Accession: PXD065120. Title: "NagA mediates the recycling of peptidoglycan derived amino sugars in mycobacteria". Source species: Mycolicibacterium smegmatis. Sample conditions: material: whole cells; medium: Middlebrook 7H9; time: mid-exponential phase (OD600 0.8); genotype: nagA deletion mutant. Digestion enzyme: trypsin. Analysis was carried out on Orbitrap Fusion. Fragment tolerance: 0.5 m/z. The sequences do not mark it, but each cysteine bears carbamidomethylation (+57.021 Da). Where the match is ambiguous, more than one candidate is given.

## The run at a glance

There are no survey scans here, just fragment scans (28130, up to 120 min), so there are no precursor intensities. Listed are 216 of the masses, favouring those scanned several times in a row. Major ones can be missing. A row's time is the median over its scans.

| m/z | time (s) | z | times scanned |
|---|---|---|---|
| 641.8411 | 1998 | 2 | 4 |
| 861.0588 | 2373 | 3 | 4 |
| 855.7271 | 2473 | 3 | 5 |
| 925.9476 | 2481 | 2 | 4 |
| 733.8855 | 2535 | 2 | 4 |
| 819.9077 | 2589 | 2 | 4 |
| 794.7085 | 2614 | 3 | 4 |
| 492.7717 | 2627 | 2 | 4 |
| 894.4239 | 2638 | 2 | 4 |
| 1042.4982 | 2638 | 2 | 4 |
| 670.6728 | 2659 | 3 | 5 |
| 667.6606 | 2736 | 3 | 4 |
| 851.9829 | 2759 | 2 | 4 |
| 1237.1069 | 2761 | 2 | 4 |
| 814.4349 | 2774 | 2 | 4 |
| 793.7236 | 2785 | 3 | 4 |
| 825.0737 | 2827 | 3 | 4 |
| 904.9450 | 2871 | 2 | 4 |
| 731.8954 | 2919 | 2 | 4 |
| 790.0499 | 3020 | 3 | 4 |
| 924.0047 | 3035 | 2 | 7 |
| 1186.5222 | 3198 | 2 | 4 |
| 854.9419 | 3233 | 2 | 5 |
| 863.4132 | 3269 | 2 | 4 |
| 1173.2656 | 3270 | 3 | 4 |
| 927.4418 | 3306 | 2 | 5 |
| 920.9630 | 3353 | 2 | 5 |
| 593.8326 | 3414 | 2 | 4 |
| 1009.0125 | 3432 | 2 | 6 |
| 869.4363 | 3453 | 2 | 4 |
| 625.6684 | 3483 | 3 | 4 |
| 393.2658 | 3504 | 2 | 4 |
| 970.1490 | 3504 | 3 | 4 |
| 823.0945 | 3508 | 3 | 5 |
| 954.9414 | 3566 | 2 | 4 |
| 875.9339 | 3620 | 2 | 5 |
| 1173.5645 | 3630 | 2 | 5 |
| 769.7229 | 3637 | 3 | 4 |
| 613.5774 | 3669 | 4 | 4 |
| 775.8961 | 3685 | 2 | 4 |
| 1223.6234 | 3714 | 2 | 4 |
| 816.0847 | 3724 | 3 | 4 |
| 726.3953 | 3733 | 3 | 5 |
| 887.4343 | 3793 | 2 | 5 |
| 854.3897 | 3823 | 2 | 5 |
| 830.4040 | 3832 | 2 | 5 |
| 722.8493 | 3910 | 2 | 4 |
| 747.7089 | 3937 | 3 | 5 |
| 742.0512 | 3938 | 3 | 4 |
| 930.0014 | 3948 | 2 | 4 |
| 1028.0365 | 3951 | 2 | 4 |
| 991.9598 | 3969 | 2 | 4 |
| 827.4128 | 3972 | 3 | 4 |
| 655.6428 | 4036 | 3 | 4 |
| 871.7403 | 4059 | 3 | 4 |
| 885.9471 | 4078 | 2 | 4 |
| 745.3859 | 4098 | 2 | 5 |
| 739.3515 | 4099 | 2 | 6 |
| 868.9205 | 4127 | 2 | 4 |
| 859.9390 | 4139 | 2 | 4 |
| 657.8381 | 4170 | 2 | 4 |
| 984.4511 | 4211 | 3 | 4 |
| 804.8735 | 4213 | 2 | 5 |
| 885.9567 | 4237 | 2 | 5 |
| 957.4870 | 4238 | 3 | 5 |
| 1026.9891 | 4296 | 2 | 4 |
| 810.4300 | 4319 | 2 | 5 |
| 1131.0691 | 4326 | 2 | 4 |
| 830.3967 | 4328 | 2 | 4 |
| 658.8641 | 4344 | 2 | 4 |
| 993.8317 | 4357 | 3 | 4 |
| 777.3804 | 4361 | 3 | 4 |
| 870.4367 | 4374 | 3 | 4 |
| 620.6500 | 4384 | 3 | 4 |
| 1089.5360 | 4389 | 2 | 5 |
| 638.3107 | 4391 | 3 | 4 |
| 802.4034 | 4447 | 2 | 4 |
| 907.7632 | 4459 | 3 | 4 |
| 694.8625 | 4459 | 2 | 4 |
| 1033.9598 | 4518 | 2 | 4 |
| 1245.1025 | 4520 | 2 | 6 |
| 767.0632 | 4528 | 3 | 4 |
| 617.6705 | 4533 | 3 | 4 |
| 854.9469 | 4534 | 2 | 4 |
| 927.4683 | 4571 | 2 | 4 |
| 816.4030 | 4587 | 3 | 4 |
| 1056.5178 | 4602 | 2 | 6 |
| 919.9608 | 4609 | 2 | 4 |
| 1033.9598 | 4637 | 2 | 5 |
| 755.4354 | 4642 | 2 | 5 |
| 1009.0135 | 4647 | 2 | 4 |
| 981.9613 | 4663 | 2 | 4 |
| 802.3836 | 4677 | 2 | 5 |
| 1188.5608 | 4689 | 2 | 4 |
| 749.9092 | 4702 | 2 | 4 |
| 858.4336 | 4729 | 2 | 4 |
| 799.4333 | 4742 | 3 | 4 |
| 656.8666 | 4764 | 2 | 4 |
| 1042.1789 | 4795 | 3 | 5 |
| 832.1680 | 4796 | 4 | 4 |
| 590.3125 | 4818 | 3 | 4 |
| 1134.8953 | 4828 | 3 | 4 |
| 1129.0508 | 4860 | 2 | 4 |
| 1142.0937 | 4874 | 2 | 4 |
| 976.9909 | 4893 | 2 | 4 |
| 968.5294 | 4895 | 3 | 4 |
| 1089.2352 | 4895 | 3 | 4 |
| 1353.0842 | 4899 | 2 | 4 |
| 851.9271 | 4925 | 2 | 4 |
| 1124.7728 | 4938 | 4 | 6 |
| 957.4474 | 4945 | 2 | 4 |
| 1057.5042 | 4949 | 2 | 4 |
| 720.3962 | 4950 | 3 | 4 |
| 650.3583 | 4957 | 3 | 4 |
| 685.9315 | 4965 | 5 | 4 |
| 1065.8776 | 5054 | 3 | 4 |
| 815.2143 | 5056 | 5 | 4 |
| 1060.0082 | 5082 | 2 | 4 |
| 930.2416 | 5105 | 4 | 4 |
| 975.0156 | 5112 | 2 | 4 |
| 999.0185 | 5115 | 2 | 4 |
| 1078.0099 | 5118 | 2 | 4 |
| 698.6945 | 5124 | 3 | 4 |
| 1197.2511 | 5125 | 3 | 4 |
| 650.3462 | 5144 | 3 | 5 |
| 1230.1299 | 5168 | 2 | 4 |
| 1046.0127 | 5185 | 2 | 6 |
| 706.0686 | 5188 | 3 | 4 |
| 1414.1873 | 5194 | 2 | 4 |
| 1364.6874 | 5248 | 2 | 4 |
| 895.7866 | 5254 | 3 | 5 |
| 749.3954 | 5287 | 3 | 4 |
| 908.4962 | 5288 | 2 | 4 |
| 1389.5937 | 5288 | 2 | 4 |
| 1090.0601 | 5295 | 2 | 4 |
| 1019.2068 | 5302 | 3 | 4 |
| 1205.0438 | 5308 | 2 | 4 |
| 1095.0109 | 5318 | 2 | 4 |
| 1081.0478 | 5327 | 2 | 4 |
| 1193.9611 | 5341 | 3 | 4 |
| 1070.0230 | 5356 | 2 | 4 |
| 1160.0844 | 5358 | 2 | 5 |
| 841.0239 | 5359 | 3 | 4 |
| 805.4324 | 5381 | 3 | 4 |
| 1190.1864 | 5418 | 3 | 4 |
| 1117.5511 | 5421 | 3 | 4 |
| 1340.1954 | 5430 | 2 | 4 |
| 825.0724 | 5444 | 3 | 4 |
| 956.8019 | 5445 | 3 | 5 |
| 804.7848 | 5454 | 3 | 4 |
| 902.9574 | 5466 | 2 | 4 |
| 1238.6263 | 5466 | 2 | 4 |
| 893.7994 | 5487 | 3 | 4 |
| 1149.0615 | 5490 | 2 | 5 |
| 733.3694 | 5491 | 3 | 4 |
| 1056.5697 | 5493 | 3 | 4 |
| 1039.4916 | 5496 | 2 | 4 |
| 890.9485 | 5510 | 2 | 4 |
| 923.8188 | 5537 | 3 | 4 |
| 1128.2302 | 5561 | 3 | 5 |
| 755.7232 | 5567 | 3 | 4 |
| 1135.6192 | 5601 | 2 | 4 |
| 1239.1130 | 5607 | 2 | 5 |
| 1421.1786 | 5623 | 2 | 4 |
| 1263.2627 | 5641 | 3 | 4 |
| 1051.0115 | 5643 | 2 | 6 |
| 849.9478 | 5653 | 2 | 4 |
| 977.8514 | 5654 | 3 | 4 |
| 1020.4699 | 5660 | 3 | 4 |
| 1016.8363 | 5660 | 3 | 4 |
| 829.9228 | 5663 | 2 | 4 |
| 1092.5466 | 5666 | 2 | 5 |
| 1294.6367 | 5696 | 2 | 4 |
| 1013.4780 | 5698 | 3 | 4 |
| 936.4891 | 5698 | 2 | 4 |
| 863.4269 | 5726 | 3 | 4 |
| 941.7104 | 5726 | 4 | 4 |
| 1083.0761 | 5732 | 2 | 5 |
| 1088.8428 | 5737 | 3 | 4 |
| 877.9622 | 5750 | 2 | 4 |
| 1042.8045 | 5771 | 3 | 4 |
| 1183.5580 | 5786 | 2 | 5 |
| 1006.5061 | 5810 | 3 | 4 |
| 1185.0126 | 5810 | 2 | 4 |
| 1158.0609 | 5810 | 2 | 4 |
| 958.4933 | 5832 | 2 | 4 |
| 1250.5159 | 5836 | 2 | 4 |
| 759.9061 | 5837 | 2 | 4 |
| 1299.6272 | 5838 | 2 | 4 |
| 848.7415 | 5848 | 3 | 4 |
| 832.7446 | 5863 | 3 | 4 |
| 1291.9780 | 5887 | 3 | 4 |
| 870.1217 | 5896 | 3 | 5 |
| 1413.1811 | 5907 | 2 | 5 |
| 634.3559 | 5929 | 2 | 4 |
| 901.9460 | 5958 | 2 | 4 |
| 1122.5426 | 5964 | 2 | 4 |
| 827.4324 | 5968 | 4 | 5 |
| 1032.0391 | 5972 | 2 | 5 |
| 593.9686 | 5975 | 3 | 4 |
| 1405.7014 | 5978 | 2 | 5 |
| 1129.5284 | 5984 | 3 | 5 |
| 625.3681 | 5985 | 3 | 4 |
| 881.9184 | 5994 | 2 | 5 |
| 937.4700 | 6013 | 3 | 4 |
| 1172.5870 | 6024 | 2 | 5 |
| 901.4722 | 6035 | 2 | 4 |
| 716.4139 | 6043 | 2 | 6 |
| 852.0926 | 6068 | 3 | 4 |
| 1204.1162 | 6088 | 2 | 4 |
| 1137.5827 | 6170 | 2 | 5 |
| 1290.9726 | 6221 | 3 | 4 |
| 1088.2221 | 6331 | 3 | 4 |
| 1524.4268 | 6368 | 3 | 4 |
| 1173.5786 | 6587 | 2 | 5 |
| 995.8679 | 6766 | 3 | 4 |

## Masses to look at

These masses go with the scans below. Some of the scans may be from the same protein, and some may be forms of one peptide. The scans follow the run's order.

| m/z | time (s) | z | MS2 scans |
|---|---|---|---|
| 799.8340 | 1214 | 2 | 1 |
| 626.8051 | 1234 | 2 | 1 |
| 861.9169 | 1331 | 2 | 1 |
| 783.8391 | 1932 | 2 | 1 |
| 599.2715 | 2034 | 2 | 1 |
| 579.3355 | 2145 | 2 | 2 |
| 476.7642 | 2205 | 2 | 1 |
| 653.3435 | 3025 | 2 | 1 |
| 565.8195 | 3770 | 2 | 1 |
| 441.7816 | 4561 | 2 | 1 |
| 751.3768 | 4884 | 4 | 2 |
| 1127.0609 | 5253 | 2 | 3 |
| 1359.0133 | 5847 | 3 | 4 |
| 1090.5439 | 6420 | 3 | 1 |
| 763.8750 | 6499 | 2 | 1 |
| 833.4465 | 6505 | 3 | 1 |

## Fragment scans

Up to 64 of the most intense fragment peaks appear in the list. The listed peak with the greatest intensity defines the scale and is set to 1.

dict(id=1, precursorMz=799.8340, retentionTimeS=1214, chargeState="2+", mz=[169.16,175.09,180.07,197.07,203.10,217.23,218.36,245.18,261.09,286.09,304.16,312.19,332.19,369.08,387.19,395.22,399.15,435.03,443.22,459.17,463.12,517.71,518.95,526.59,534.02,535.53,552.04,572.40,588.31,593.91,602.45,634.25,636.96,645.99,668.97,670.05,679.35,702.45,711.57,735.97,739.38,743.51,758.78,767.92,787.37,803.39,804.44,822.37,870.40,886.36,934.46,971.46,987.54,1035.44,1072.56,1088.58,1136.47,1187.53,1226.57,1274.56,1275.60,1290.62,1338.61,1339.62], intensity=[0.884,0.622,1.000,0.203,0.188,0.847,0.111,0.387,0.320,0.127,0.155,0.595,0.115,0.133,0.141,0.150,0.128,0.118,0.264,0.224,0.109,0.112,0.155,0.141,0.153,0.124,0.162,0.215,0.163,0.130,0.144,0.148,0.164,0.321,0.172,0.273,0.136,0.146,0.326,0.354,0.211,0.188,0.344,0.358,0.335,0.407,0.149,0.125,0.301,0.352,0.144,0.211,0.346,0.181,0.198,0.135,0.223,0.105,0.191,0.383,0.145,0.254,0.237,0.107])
Assignments:
175.09 y(1) +R
312.19 y(2) +H
459.17 y(3) +M[Oxidation]
588.31 y(4) +E
803.39 y(6) +SQ
934.46 y(7) +M
1035.44 y(8) +T
1136.47 y(9) +T
1338.61 y(11) +SD
670.05 y(11)²⁺
743.51 y(12)²⁺ +M[Oxidation]
261.09 b(2) +LM[Oxidation]
463.12 b(4) +SD
804.44 y(6) isotope
1339.62 y(11) isotope
Putative IDs: {"LM[Oxidation]SDTTMSQEM[Oxidation]HR": 0.50, "LM[Oxidation]SDTTM[Oxidation]SQEMHR": 0.45}

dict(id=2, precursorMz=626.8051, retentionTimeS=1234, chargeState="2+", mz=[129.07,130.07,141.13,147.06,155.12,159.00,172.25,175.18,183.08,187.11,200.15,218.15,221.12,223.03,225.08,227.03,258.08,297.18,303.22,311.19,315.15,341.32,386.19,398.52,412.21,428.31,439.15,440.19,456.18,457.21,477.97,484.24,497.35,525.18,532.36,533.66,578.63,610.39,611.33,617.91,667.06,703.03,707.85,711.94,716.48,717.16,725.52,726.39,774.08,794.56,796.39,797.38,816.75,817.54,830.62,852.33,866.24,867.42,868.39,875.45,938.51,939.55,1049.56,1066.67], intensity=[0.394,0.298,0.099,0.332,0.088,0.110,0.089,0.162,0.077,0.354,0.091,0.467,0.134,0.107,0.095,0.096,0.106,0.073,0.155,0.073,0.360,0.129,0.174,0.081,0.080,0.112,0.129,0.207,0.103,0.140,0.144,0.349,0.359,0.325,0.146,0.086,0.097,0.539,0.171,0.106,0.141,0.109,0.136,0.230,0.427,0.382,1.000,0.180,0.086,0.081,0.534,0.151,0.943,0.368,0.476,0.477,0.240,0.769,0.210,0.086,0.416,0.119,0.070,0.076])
Assignments:
175.18 y(1) +R
303.22 y(3) +GA
497.35 y(5) +GH
610.39 y(6) +I
725.52 y(7) +D
796.39 y(8) +A
867.42 y(9) +A
938.51 y(10) +A
1066.67 y(11) +Q
187.11 b(2) +GE
315.15 b(3) +Q
386.19 b(4) +A
457.21 b(5) +A
1049.56 y(11)-NH3
297.18 b(3)-H2O
439.15 b(5)-H2O
159.00 a(2)
440.19 b(5)-NH3 or y(4)
617.91 precursor-H2O²⁺
611.33 y(6) isotope
726.39 y(7) isotope
797.38 y(8) isotope
868.39 y(9) isotope
939.55 y(10) isotope
Putative IDs: {"GEQAAADIGHGAR": 0.99}

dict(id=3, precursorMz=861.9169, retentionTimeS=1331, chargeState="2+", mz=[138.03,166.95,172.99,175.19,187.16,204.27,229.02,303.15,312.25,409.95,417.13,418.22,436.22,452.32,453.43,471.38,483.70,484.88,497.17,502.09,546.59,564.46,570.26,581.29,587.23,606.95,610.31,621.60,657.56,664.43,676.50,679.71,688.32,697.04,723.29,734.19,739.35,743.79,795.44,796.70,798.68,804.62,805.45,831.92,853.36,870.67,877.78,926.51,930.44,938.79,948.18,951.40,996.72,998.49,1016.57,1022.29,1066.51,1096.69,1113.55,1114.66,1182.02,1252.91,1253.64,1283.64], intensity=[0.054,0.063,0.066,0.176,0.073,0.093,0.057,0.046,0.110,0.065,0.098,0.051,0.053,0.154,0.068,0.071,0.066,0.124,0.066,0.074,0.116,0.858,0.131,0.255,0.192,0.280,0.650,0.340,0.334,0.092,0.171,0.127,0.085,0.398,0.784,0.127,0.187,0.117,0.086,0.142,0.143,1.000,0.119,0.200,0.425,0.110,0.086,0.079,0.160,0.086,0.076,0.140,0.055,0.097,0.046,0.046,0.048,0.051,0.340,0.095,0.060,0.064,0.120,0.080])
Relative to scan 2, this peptide measures about 470.22 Da heavier. The peaks in common include that scan's y(1), y(3), y(5), y(6), y(8) and y(11). Moved by the same mass: that scan's b(2) to 657.56 (b(6) here).
Assignments:
175.19 y(1) +R
303.15 y(3) +GA
497.17 y(5) +GH
610.31 y(6) +I
796.70 y(8) +AD
1066.51 y(11) +QAA
804.62 y(16)²⁺
187.16 b(2) +DA
471.38 b(4) +QR
657.56 b(6) +GE
998.49 b(10)
1113.55 b(11) +D
1283.64 b(13) +IG
1096.69 b(11)-NH3
853.36 precursor-H2O²⁺
1114.66 b(11) isotope
Putative IDs: {"DAQRGEQAAADIGHGAR": 0.99}

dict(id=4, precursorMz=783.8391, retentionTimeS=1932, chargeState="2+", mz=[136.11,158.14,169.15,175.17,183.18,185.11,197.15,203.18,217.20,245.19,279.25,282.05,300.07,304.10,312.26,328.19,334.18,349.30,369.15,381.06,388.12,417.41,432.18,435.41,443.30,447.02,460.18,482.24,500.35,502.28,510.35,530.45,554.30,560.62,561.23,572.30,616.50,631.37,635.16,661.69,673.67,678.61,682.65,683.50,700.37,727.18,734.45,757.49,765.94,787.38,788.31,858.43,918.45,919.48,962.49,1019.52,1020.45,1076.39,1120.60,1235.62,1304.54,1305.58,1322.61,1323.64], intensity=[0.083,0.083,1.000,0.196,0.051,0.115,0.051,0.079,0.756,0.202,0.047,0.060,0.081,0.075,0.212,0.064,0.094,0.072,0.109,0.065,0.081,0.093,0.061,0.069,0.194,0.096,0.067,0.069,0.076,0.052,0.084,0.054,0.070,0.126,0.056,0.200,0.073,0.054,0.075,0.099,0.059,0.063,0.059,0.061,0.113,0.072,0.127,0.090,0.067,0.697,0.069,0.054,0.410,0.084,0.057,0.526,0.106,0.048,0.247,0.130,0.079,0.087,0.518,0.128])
Assignments:
175.17 y(1) +R
312.26 y(2) +H
443.30 y(3) +M
572.30 y(4) +E
700.37 y(5) +Q
787.38 y(6) +S
918.45 y(7) +M
1019.52 y(8) +T
510.35 y(8)²⁺
1120.60 y(9) +T
1235.62 y(10) +D
1322.61 y(11) +S
661.69 y(11)²⁺
245.19 b(2) +LM
158.14 y(1)-NH3
554.30 y(4)-H2O
1304.54 y(11)-H2O
1305.58 y(11)-NH3
631.37 b(6)-H2O
217.20 a(2)
304.10 a(3)
788.31 y(6) isotope
919.48 y(7) isotope
1020.45 y(8) isotope
1323.64 y(11) isotope
Putative IDs: {"LMSDTTMSQEMHR": 0.99}

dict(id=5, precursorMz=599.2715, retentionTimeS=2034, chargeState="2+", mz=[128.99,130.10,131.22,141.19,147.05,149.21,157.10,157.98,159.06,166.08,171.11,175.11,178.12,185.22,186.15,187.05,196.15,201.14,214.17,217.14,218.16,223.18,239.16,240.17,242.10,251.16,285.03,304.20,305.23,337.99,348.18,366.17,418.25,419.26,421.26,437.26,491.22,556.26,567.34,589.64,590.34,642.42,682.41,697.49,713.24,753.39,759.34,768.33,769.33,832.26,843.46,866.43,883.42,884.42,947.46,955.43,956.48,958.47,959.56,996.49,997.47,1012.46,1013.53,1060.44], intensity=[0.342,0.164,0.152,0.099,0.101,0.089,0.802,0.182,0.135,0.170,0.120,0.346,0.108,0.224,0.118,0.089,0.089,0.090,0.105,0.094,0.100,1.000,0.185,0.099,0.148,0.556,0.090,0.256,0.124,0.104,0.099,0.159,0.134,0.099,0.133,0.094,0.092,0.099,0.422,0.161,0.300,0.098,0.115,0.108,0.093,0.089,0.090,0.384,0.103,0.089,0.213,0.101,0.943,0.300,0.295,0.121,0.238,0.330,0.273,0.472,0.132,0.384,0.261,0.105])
Assignments:
175.11 y(1) +R
832.26 y(6)
947.46 y(7) +D
1060.44 y(8) +L
251.16 b(2) +HL
366.17 b(3) +D
437.26 b(4) +A
713.24 b(6) +FE
157.10 y(1)-H2O
304.20 y(2)-H2O
348.18 b(3)-H2O
223.18 a(2)
590.34 precursor-H2O²⁺
Putative IDs: {"HLDAFEYM[Oxidation]R": 0.99}

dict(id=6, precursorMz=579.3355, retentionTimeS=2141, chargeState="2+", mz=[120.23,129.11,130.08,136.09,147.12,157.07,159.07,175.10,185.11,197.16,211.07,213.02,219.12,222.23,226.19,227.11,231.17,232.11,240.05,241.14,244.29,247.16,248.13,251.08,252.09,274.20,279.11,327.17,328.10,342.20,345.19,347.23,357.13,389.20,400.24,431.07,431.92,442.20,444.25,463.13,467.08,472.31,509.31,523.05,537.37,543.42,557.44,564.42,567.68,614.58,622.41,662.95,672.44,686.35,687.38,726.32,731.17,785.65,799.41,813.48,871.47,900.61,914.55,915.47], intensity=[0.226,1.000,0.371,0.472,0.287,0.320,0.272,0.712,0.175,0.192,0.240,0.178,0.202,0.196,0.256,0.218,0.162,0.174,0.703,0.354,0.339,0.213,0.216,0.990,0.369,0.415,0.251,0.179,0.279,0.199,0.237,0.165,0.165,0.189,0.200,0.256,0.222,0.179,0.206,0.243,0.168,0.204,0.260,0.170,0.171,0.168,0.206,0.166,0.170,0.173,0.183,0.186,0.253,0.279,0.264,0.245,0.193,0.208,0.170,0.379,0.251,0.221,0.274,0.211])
Assignments:
175.10 y(1) +R
472.31 y(4) +LAI
672.44 y(6) +AE
785.65 y(7) +I
914.55 y(8) +E
244.29 b(2) +SR
557.44 b(5) +EIA
686.35 b(6) +E
799.41 b(7) +L
157.07 y(1)-H2O
342.20 y(3)-NH3
226.19 b(2)-H2O
345.19 a(3)
Putative IDs: {"SREIAELAIR": 0.99}

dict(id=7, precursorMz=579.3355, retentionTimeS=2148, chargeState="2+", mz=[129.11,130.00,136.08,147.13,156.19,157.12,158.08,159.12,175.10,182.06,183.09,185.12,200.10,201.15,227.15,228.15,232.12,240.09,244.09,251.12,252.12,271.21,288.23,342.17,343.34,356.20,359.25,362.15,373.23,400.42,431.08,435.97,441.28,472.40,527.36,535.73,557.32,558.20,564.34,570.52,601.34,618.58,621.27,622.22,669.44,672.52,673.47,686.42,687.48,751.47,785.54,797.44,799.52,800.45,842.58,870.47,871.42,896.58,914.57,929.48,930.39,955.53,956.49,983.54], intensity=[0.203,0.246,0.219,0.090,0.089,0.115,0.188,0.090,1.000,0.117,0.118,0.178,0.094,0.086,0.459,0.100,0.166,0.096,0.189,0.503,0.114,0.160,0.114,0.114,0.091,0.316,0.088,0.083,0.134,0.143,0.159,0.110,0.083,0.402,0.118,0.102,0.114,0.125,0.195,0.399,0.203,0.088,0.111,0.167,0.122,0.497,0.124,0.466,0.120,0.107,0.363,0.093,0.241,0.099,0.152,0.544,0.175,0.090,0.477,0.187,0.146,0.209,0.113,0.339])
The same precursor as scan 6 and at about the same time. Shared peaks include that scan's b(5), b(6), b(7), y(1), y(4), y(6), y(7) and y(8).
Assignments:
175.10 y(1) +R
288.23 y(2) +I
359.25 y(3) +A
472.40 y(4) +L
601.34 y(5) +E
672.52 y(6) +A
785.54 y(7) +I
914.57 y(8) +E
244.09 b(2) +SR
373.23 b(3) +E
557.32 b(5) +IA
686.42 b(6) +E
799.52 b(7) +L
870.47 b(8) +A
983.54 b(9) +I
157.12 y(1)-H2O
271.21 y(2)-NH3
896.58 y(8)-H2O
227.15 b(2)-NH3
356.20 b(3)-NH3
669.44 b(6)-NH3
570.52 precursor-H2O²⁺
673.47 y(6) isotope
687.48 b(6) isotope
800.45 b(7) isotope
871.42 b(8) isotope
Putative IDs: {"SREIAELAIR": 0.99}

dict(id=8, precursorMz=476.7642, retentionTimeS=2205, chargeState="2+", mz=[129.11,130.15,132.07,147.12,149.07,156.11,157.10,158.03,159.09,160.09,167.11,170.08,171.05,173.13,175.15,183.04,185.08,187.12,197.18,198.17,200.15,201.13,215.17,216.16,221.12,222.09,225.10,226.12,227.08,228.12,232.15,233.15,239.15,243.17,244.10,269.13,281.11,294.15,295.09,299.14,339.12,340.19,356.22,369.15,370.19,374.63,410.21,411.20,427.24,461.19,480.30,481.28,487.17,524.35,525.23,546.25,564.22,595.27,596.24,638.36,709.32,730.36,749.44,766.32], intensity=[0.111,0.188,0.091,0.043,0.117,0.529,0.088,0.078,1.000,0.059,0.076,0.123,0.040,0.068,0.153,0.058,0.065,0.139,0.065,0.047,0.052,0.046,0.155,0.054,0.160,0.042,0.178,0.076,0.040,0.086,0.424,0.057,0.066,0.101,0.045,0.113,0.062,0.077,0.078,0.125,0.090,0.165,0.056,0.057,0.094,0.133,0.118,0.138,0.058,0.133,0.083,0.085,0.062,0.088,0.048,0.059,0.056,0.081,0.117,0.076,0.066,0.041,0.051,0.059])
Assignments:
156.11 y(1) +H
269.13 y(2) +L
340.19 y(3) +A
524.35 y(5) +LA
638.36 y(6) +N
766.32 y(7) +Q
187.12 b(2) +SV
749.44 y(7)-NH3
595.27 b(6)-H2O
596.24 b(6)-NH3
159.09 a(2)
411.20 y(4) or b(4)-H2O
Putative IDs: {"SVQNLAALH": 0.99}

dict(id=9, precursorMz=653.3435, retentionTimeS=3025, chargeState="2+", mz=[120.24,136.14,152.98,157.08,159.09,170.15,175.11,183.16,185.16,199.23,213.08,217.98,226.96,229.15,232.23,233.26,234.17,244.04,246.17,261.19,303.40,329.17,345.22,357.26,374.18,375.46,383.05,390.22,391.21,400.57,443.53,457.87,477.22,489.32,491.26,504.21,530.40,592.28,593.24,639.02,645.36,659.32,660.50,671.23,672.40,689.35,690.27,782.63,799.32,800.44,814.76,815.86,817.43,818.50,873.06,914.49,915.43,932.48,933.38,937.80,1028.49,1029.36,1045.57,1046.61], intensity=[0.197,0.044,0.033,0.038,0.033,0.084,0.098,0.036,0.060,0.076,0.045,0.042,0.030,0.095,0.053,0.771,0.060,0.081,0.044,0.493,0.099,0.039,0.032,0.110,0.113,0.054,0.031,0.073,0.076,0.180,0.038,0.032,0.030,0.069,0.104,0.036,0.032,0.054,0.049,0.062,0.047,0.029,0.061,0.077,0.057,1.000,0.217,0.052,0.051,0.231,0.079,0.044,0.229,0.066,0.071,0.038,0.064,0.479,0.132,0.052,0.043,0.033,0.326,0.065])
Assignments:
175.11 y(1) +R
232.23 y(2) +G
390.22 y(4) +SA
491.26 y(5) +T
592.28 y(6) +T
689.35 y(7) +P
345.22 y(7)²⁺
817.43 y(8) +Q
932.48 y(9) +D
1045.57 y(10) +L
261.19 b(2) +FL
374.18 b(3) +L
489.32 b(4) +D
157.08 y(1)-H2O
799.32 y(8)-H2O
800.44 y(8)-NH3
914.49 y(9)-H2O
915.43 y(9)-NH3
1028.49 y(10)-NH3
357.26 b(3)-NH3
233.26 a(2)
690.27 y(7) isotope
818.50 y(8) isotope
933.38 y(9) isotope
1029.36 y(10)-NH3 isotope
Putative IDs: {"FLLDQPTTSAGR": 0.99}

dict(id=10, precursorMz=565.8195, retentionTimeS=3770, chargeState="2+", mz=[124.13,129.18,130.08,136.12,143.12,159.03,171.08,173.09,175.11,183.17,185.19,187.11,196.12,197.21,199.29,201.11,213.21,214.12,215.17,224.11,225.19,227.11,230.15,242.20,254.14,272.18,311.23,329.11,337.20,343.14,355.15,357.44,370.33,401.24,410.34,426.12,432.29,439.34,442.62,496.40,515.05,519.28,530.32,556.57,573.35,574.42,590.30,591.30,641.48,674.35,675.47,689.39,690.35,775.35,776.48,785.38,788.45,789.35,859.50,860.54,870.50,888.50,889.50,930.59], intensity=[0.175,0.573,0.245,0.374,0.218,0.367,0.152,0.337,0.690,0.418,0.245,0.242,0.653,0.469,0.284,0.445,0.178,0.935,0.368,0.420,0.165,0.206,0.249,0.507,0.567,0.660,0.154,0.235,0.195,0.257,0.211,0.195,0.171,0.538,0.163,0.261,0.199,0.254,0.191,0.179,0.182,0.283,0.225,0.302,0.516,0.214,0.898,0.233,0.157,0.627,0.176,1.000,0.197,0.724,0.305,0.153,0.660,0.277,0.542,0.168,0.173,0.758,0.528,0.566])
Assignments:
175.11 y(1) +R
432.29 y(3) +WA
519.28 y(4) +S
590.30 y(5) +A
689.39 y(6) +V
788.45 y(7) +V
859.50 y(8) +A
930.59 y(9) +A
201.11 b(2) +LS
272.18 b(3) +A
343.14 b(4) +A
183.17 b(2)-H2O
254.14 b(3)-H2O
173.09 a(2)
556.57 precursor-H2O²⁺
159.03 immonium W
591.30 y(5) isotope
690.35 y(6) isotope
789.35 y(7) isotope
860.54 y(8) isotope
Putative IDs: {"LSAAVVASWAR": 0.99}

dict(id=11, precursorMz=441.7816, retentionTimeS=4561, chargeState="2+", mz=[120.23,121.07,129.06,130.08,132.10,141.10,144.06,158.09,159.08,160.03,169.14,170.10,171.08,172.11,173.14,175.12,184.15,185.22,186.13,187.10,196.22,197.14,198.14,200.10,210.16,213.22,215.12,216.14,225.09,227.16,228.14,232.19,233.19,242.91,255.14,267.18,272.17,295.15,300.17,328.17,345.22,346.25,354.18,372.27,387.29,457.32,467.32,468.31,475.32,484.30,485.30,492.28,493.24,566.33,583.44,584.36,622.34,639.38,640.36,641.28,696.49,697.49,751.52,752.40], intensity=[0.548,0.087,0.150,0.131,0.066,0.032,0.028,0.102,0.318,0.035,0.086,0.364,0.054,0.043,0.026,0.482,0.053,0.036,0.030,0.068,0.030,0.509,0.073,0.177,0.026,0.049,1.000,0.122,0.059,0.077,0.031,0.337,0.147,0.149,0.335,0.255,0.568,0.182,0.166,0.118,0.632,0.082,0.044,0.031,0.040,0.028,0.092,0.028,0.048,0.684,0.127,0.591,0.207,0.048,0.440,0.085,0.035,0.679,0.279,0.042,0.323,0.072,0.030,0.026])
Assignments:
175.12 y(1) +R
387.29 y(3) +VI
484.30 y(4) +P
242.91 y(4)²⁺
583.44 y(5) +V
696.49 y(6) +L
300.17 b(2) +WL
158.09 y(1)-NH3
467.32 y(4)-NH3
566.33 y(5)-NH3
272.17 a(2)
485.30 y(4) isotope
584.36 y(5) isotope
697.49 y(6) isotope
Putative IDs: {"WLVPVIR": 0.99}

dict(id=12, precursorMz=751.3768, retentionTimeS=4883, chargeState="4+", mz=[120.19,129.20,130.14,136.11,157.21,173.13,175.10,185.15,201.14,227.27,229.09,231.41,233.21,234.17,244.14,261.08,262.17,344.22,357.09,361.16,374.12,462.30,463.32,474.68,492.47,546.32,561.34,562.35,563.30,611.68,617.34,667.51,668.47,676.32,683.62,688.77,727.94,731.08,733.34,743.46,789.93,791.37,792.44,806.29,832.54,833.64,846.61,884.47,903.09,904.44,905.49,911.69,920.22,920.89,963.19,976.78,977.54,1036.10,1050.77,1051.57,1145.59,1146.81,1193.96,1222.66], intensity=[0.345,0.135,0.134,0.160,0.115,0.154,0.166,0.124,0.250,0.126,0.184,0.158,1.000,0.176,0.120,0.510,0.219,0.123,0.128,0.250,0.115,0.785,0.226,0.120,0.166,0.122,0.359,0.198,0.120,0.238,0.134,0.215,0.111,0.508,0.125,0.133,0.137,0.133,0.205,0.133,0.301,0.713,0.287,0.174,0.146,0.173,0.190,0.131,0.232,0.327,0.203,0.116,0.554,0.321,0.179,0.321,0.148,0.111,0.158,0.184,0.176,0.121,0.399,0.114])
Against scan 9, the neutral mass is about 1696.81 Da heavier. The peaks in common include scan 9's b(2), b(3) and y(1). Moved by the same mass, divided by the ion's charge: scan 9's y(7)²⁺ to 1193.96 (y(22)²⁺ here).
Assignments:
175.10 y(1) +R
262.17 y(2) +S
361.16 y(3) +V
462.30 y(4) +T
561.34 y(5) +V
676.32 y(6) +D
791.37 y(7) +D
904.44 y(8) +L
1051.57 y(9) +F
789.93 y(14)²⁺
667.51 y(18)³⁺
1193.96 y(22)²⁺
261.08 b(2) +FL
374.12 b(3) +L
617.34 b(5) +DQ
920.22 b(17)²⁺
976.78 b(18)²⁺ +I
344.22 y(3)-NH3
233.21 a(2)
120.19 immonium F
463.32 y(4) isotope
792.44 y(7) isotope
905.49 y(8) isotope
Putative IDs: {"FLLDQPTTSAGRHPDSDIFLDDVTVSR": 0.99}

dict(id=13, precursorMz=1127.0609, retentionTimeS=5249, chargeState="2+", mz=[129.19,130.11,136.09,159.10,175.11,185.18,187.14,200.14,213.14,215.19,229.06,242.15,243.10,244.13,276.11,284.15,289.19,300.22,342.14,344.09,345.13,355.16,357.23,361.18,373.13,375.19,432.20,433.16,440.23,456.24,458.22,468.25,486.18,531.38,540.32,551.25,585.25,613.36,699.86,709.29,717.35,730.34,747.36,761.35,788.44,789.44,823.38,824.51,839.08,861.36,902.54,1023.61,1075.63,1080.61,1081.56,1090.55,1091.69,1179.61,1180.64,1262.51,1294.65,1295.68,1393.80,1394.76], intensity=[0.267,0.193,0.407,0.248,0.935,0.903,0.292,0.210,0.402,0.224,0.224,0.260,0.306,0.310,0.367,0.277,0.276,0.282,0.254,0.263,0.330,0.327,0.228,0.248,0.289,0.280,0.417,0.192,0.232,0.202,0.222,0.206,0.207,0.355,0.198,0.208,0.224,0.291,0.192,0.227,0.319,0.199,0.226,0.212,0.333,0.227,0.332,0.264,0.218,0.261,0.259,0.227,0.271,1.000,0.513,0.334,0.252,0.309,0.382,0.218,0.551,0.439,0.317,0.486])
Assignments:
175.11 y(1) +R
289.19 y(2) +N
551.25 y(4) +YV
709.29 y(6) +GT
823.38 y(7) +N
1023.61 y(9) +SL
1080.61 y(10) +G
1179.61 y(11) +V
1294.65 y(12) +D
1393.80 y(13) +V
747.36 y(14)²⁺ +V
243.10 b(2) +LE
300.22 b(3) +G
357.23 b(4) +G
486.18 b(5) +E
761.35 b(7) +FQ
468.25 b(5)-H2O
215.19 a(2)
458.22 a(5)
136.09 immonium Y
1081.56 y(10) isotope
1295.68 y(12) isotope
Putative IDs: {"LEGGEFQVVDVGSLNGTYVNR": 0.99}

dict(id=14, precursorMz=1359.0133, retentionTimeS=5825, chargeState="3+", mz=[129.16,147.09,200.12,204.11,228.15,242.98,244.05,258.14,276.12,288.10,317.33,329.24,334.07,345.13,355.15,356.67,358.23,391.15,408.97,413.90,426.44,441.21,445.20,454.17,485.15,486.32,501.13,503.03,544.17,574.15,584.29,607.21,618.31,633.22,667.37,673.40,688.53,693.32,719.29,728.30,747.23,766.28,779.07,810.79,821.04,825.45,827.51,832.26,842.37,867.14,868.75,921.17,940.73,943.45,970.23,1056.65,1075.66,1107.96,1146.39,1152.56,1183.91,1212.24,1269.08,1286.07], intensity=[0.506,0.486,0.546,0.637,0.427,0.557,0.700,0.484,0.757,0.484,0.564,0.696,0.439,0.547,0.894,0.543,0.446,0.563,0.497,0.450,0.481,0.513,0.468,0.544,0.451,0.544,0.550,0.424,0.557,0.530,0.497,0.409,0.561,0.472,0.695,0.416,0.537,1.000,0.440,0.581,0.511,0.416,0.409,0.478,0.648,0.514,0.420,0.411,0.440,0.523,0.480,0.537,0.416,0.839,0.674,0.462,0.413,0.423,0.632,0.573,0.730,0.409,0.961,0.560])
Assignments:
147.09 y(1) +K
204.11 y(2) +G
317.33 y(3) +I
445.20 y(4) +Q
544.17 y(5) +V
673.40 y(6) +E
242.98 b(2) +LE
633.22 b(6)
Putative IDs: {"LEGGEFQVVDVGSLNGTYVNREPVDSAVLANGDEVQIGK": 0.90}

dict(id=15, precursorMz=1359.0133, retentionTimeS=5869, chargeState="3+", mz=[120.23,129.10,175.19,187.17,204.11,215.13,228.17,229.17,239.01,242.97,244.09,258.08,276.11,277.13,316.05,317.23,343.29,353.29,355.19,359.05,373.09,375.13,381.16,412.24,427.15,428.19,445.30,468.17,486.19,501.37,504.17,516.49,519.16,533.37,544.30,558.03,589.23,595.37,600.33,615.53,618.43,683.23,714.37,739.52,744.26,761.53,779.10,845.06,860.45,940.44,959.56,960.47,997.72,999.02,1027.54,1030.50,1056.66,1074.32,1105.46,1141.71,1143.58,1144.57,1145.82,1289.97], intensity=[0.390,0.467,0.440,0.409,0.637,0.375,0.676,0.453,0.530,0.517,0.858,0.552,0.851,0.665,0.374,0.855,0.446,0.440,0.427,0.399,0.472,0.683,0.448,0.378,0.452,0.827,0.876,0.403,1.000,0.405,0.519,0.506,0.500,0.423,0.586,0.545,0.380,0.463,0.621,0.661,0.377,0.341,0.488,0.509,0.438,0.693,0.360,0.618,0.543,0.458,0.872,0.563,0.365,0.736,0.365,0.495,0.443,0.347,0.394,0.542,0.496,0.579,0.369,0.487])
Same precursor as scan 14. The peaks in common include that scan's y(2), y(3), y(4) and y(5).
Assignments:
204.11 y(2) +GK
317.23 y(3) +I
445.30 y(4) +Q
544.30 y(5) +V
1030.50 y(10)
1143.58 y(11) +L
999.02 y(19)²⁺
1105.46 y(21)²⁺ +VN
486.19 b(5)
860.45 b(8) +FQV
129.10 y(1)-H2O
215.13 a(2)
959.56 y(9) or b(9)
120.23 immonium F
Putative IDs: {"LEGGEFQVVDVGSLNGTYVNREPVDSAVLANGDEVQIGK": 0.90}

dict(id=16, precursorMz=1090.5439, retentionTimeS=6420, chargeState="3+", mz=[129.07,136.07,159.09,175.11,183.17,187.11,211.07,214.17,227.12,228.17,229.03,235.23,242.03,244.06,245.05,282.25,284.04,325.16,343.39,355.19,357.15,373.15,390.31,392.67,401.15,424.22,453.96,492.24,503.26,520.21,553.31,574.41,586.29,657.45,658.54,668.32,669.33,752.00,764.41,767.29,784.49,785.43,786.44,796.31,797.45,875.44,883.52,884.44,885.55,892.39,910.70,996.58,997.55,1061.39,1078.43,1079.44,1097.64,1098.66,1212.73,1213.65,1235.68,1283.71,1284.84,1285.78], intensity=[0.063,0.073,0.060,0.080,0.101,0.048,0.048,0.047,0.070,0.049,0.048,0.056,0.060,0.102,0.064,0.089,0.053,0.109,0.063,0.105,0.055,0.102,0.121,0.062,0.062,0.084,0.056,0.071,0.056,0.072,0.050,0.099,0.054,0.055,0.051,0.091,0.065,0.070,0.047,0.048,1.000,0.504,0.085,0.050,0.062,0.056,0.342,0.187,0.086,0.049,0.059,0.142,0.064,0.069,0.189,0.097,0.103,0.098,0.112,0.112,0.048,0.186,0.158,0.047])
Assignments:
175.11 y(1) +R
390.31 y(3) +SQ
503.26 y(4) +L
574.41 y(5) +A
784.49 y(7) +PI
883.52 y(8) +V
996.58 y(9) +L
1097.64 y(10) +T
1212.73 y(11) +D
1283.71 y(12) +A
235.23 b(2) +YA
520.21 b(5) +EGV
764.41 b(7) +DE
892.39 b(8) +Q
1078.43 b(10) +GE
373.15 y(3)-NH3
875.44 b(8)-NH3
1061.39 b(10)-NH3
492.24 a(5)
785.43 y(7) isotope
884.44 y(8) isotope
997.55 y(9) isotope
1079.44 b(10) isotope
1284.84 y(12) isotope
Putative IDs: {"YAEGVDEQGEPINVEDQLADTLVPIALSQR": 0.99}

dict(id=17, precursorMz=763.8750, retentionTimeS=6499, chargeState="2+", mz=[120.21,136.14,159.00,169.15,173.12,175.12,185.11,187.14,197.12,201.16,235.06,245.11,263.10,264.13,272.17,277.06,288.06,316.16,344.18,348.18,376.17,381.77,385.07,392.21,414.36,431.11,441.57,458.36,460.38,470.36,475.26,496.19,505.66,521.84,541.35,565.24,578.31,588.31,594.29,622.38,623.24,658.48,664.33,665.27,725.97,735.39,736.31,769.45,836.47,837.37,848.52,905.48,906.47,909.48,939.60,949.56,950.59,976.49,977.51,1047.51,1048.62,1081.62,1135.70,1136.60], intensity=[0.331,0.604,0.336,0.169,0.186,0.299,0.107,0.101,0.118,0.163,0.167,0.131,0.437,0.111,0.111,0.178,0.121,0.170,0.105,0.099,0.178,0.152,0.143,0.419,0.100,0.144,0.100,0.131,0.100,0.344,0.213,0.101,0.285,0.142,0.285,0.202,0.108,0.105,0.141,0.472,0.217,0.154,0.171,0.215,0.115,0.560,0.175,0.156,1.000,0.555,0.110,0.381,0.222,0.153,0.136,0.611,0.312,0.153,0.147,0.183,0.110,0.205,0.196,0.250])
Assignments:
175.12 y(1) +R
475.26 y(4) +GGW
622.38 y(5) +F
735.39 y(6) +I
836.47 y(7) +T
949.56 y(8) +L
1135.70 y(9) +W
263.10 b(2) +FD
392.21 b(3) +E
578.31 b(4) +W
905.48 b(7) +LTI
344.18 y(2)-NH3
245.11 b(2)-H2O
235.06 a(2)
159.00 immonium W
623.24 y(5) isotope
736.31 y(6) isotope
837.37 y(7) isotope
906.47 b(7) isotope
950.59 y(8) isotope
Putative IDs: {"FDEWLTIFGGWR": 0.99}

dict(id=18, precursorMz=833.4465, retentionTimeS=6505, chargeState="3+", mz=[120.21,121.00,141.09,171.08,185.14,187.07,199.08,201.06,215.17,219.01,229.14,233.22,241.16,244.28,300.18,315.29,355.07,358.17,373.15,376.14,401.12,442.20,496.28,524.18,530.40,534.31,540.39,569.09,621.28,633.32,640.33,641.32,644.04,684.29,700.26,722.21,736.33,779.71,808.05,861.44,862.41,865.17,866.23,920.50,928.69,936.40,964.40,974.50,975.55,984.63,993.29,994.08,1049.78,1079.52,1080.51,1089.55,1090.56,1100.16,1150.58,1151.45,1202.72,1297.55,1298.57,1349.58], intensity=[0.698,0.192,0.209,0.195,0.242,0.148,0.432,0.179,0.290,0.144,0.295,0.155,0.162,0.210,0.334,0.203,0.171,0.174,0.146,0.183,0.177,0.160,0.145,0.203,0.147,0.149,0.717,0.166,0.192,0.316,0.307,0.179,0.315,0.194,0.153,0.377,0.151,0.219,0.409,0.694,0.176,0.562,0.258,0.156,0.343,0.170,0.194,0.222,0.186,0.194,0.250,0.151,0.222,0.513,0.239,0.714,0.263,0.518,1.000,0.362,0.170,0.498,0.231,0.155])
Assignments:
534.31 y(10)²⁺
722.21 y(13)²⁺ +FID
779.71 y(14)²⁺ +D
808.05 y(15)²⁺ +G
928.69 y(17)²⁺ +QL
993.29 y(18)²⁺ +E
1049.78 y(19)²⁺ +L
700.26 y(19)³⁺
1100.16 y(20)²⁺ +T
1150.58 y(21)²⁺ +T
199.08 b(2) +TP
300.18 b(3) +T
401.12 b(4) +T
496.28 b(5)-H2O
171.08 a(2)
120.21 immonium F
Putative IDs: {"TPTTLEQLGDFIDDVAAGLPLRR": 0.90}

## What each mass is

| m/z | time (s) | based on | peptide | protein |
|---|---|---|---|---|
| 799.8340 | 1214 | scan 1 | LM[Oxidation]SDTTMSQEM[Oxidation]HR (site uncertain) | add |
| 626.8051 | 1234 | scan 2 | GEQAAADIGHGAR | Oxidoreductase, short chain dehydrogenase/reductase family protein (A0R723) |
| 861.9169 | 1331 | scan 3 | DAQRGEQAAADIGHGAR | Oxidoreductase, short chain dehydrogenase/reductase family protein (A0R723) |
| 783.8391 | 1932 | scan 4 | LMSDTTMSQEMHR | add |
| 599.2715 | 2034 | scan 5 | HLDAFEYM[Oxidation]R | add |
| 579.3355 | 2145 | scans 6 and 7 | SREIAELAIR | add |
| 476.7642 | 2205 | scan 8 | SVQNLAALH | Polyketide cyclase / dehydrase and lipid transport (A0QXT4) |
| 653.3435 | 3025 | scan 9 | FLLDQPTTSAGR | garA |
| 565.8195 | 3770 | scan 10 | LSAAVVASWAR | Mannitol dehydrogenase (I7G880) |
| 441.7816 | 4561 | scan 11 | WLVPVIR | Mannitol dehydrogenase (I7G880) |
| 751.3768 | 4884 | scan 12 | FLLDQPTTSAGRHPDSDIFLDDVTVSR | garA |
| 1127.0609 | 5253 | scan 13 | LEGGEFQVVDVGSLNGTYVNR | garA |
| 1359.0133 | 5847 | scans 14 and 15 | LEGGEFQVVDVGSLNGTYVNREPVDSAVLANGDEVQIGK | garA |
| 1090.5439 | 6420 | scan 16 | YAEGVDEQGEPINVEDQLADTLVPIALSQR | Mannitol dehydrogenase (I7G880) |
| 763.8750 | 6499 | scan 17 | FDEWLTIFGGWR | Polyketide cyclase / dehydrase and lipid transport (A0QXT4) |
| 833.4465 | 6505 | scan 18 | TPTTLEQLGDFIDDVAAGLPLRR | Oxidoreductase, short chain dehydrogenase/reductase family protein (A0R723) |

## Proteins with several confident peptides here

- Scans 1, 4, 5, 6 and 7: 3 peptides of Adenosine deaminase (add, A0QT14). These scans cover residues 163-172, 195-203 and 307-319 of its 366 residues.
- Scans 2, 3 and 18: 3 peptides of Oxidoreductase, short chain dehydrogenase/reductase family protein (MSMEG_6753, A0R723). These scans cover residues 38-54 and 182-204 of its 240 residues.
- Scans 8 and 17: 2 peptides of Polyketide cyclase / dehydrase and lipid transport (MSMEG_3418, A0QXT4). These scans cover residues 27-38 and 134-142 of its 142 residues.
- Scans 9, 12, 13, 14 and 15: 4 peptides of Glycogen accumulation regulator GarA (garA, A0QYG2). These scans cover residues 69-95 and 102-140 of its 158 residues.
- Scans 10, 11 and 16: 3 peptides of Mannitol dehydrogenase (MSMEI_5426, I7G880). These scans cover residues 389-395 and 406-446 of its 493 residues.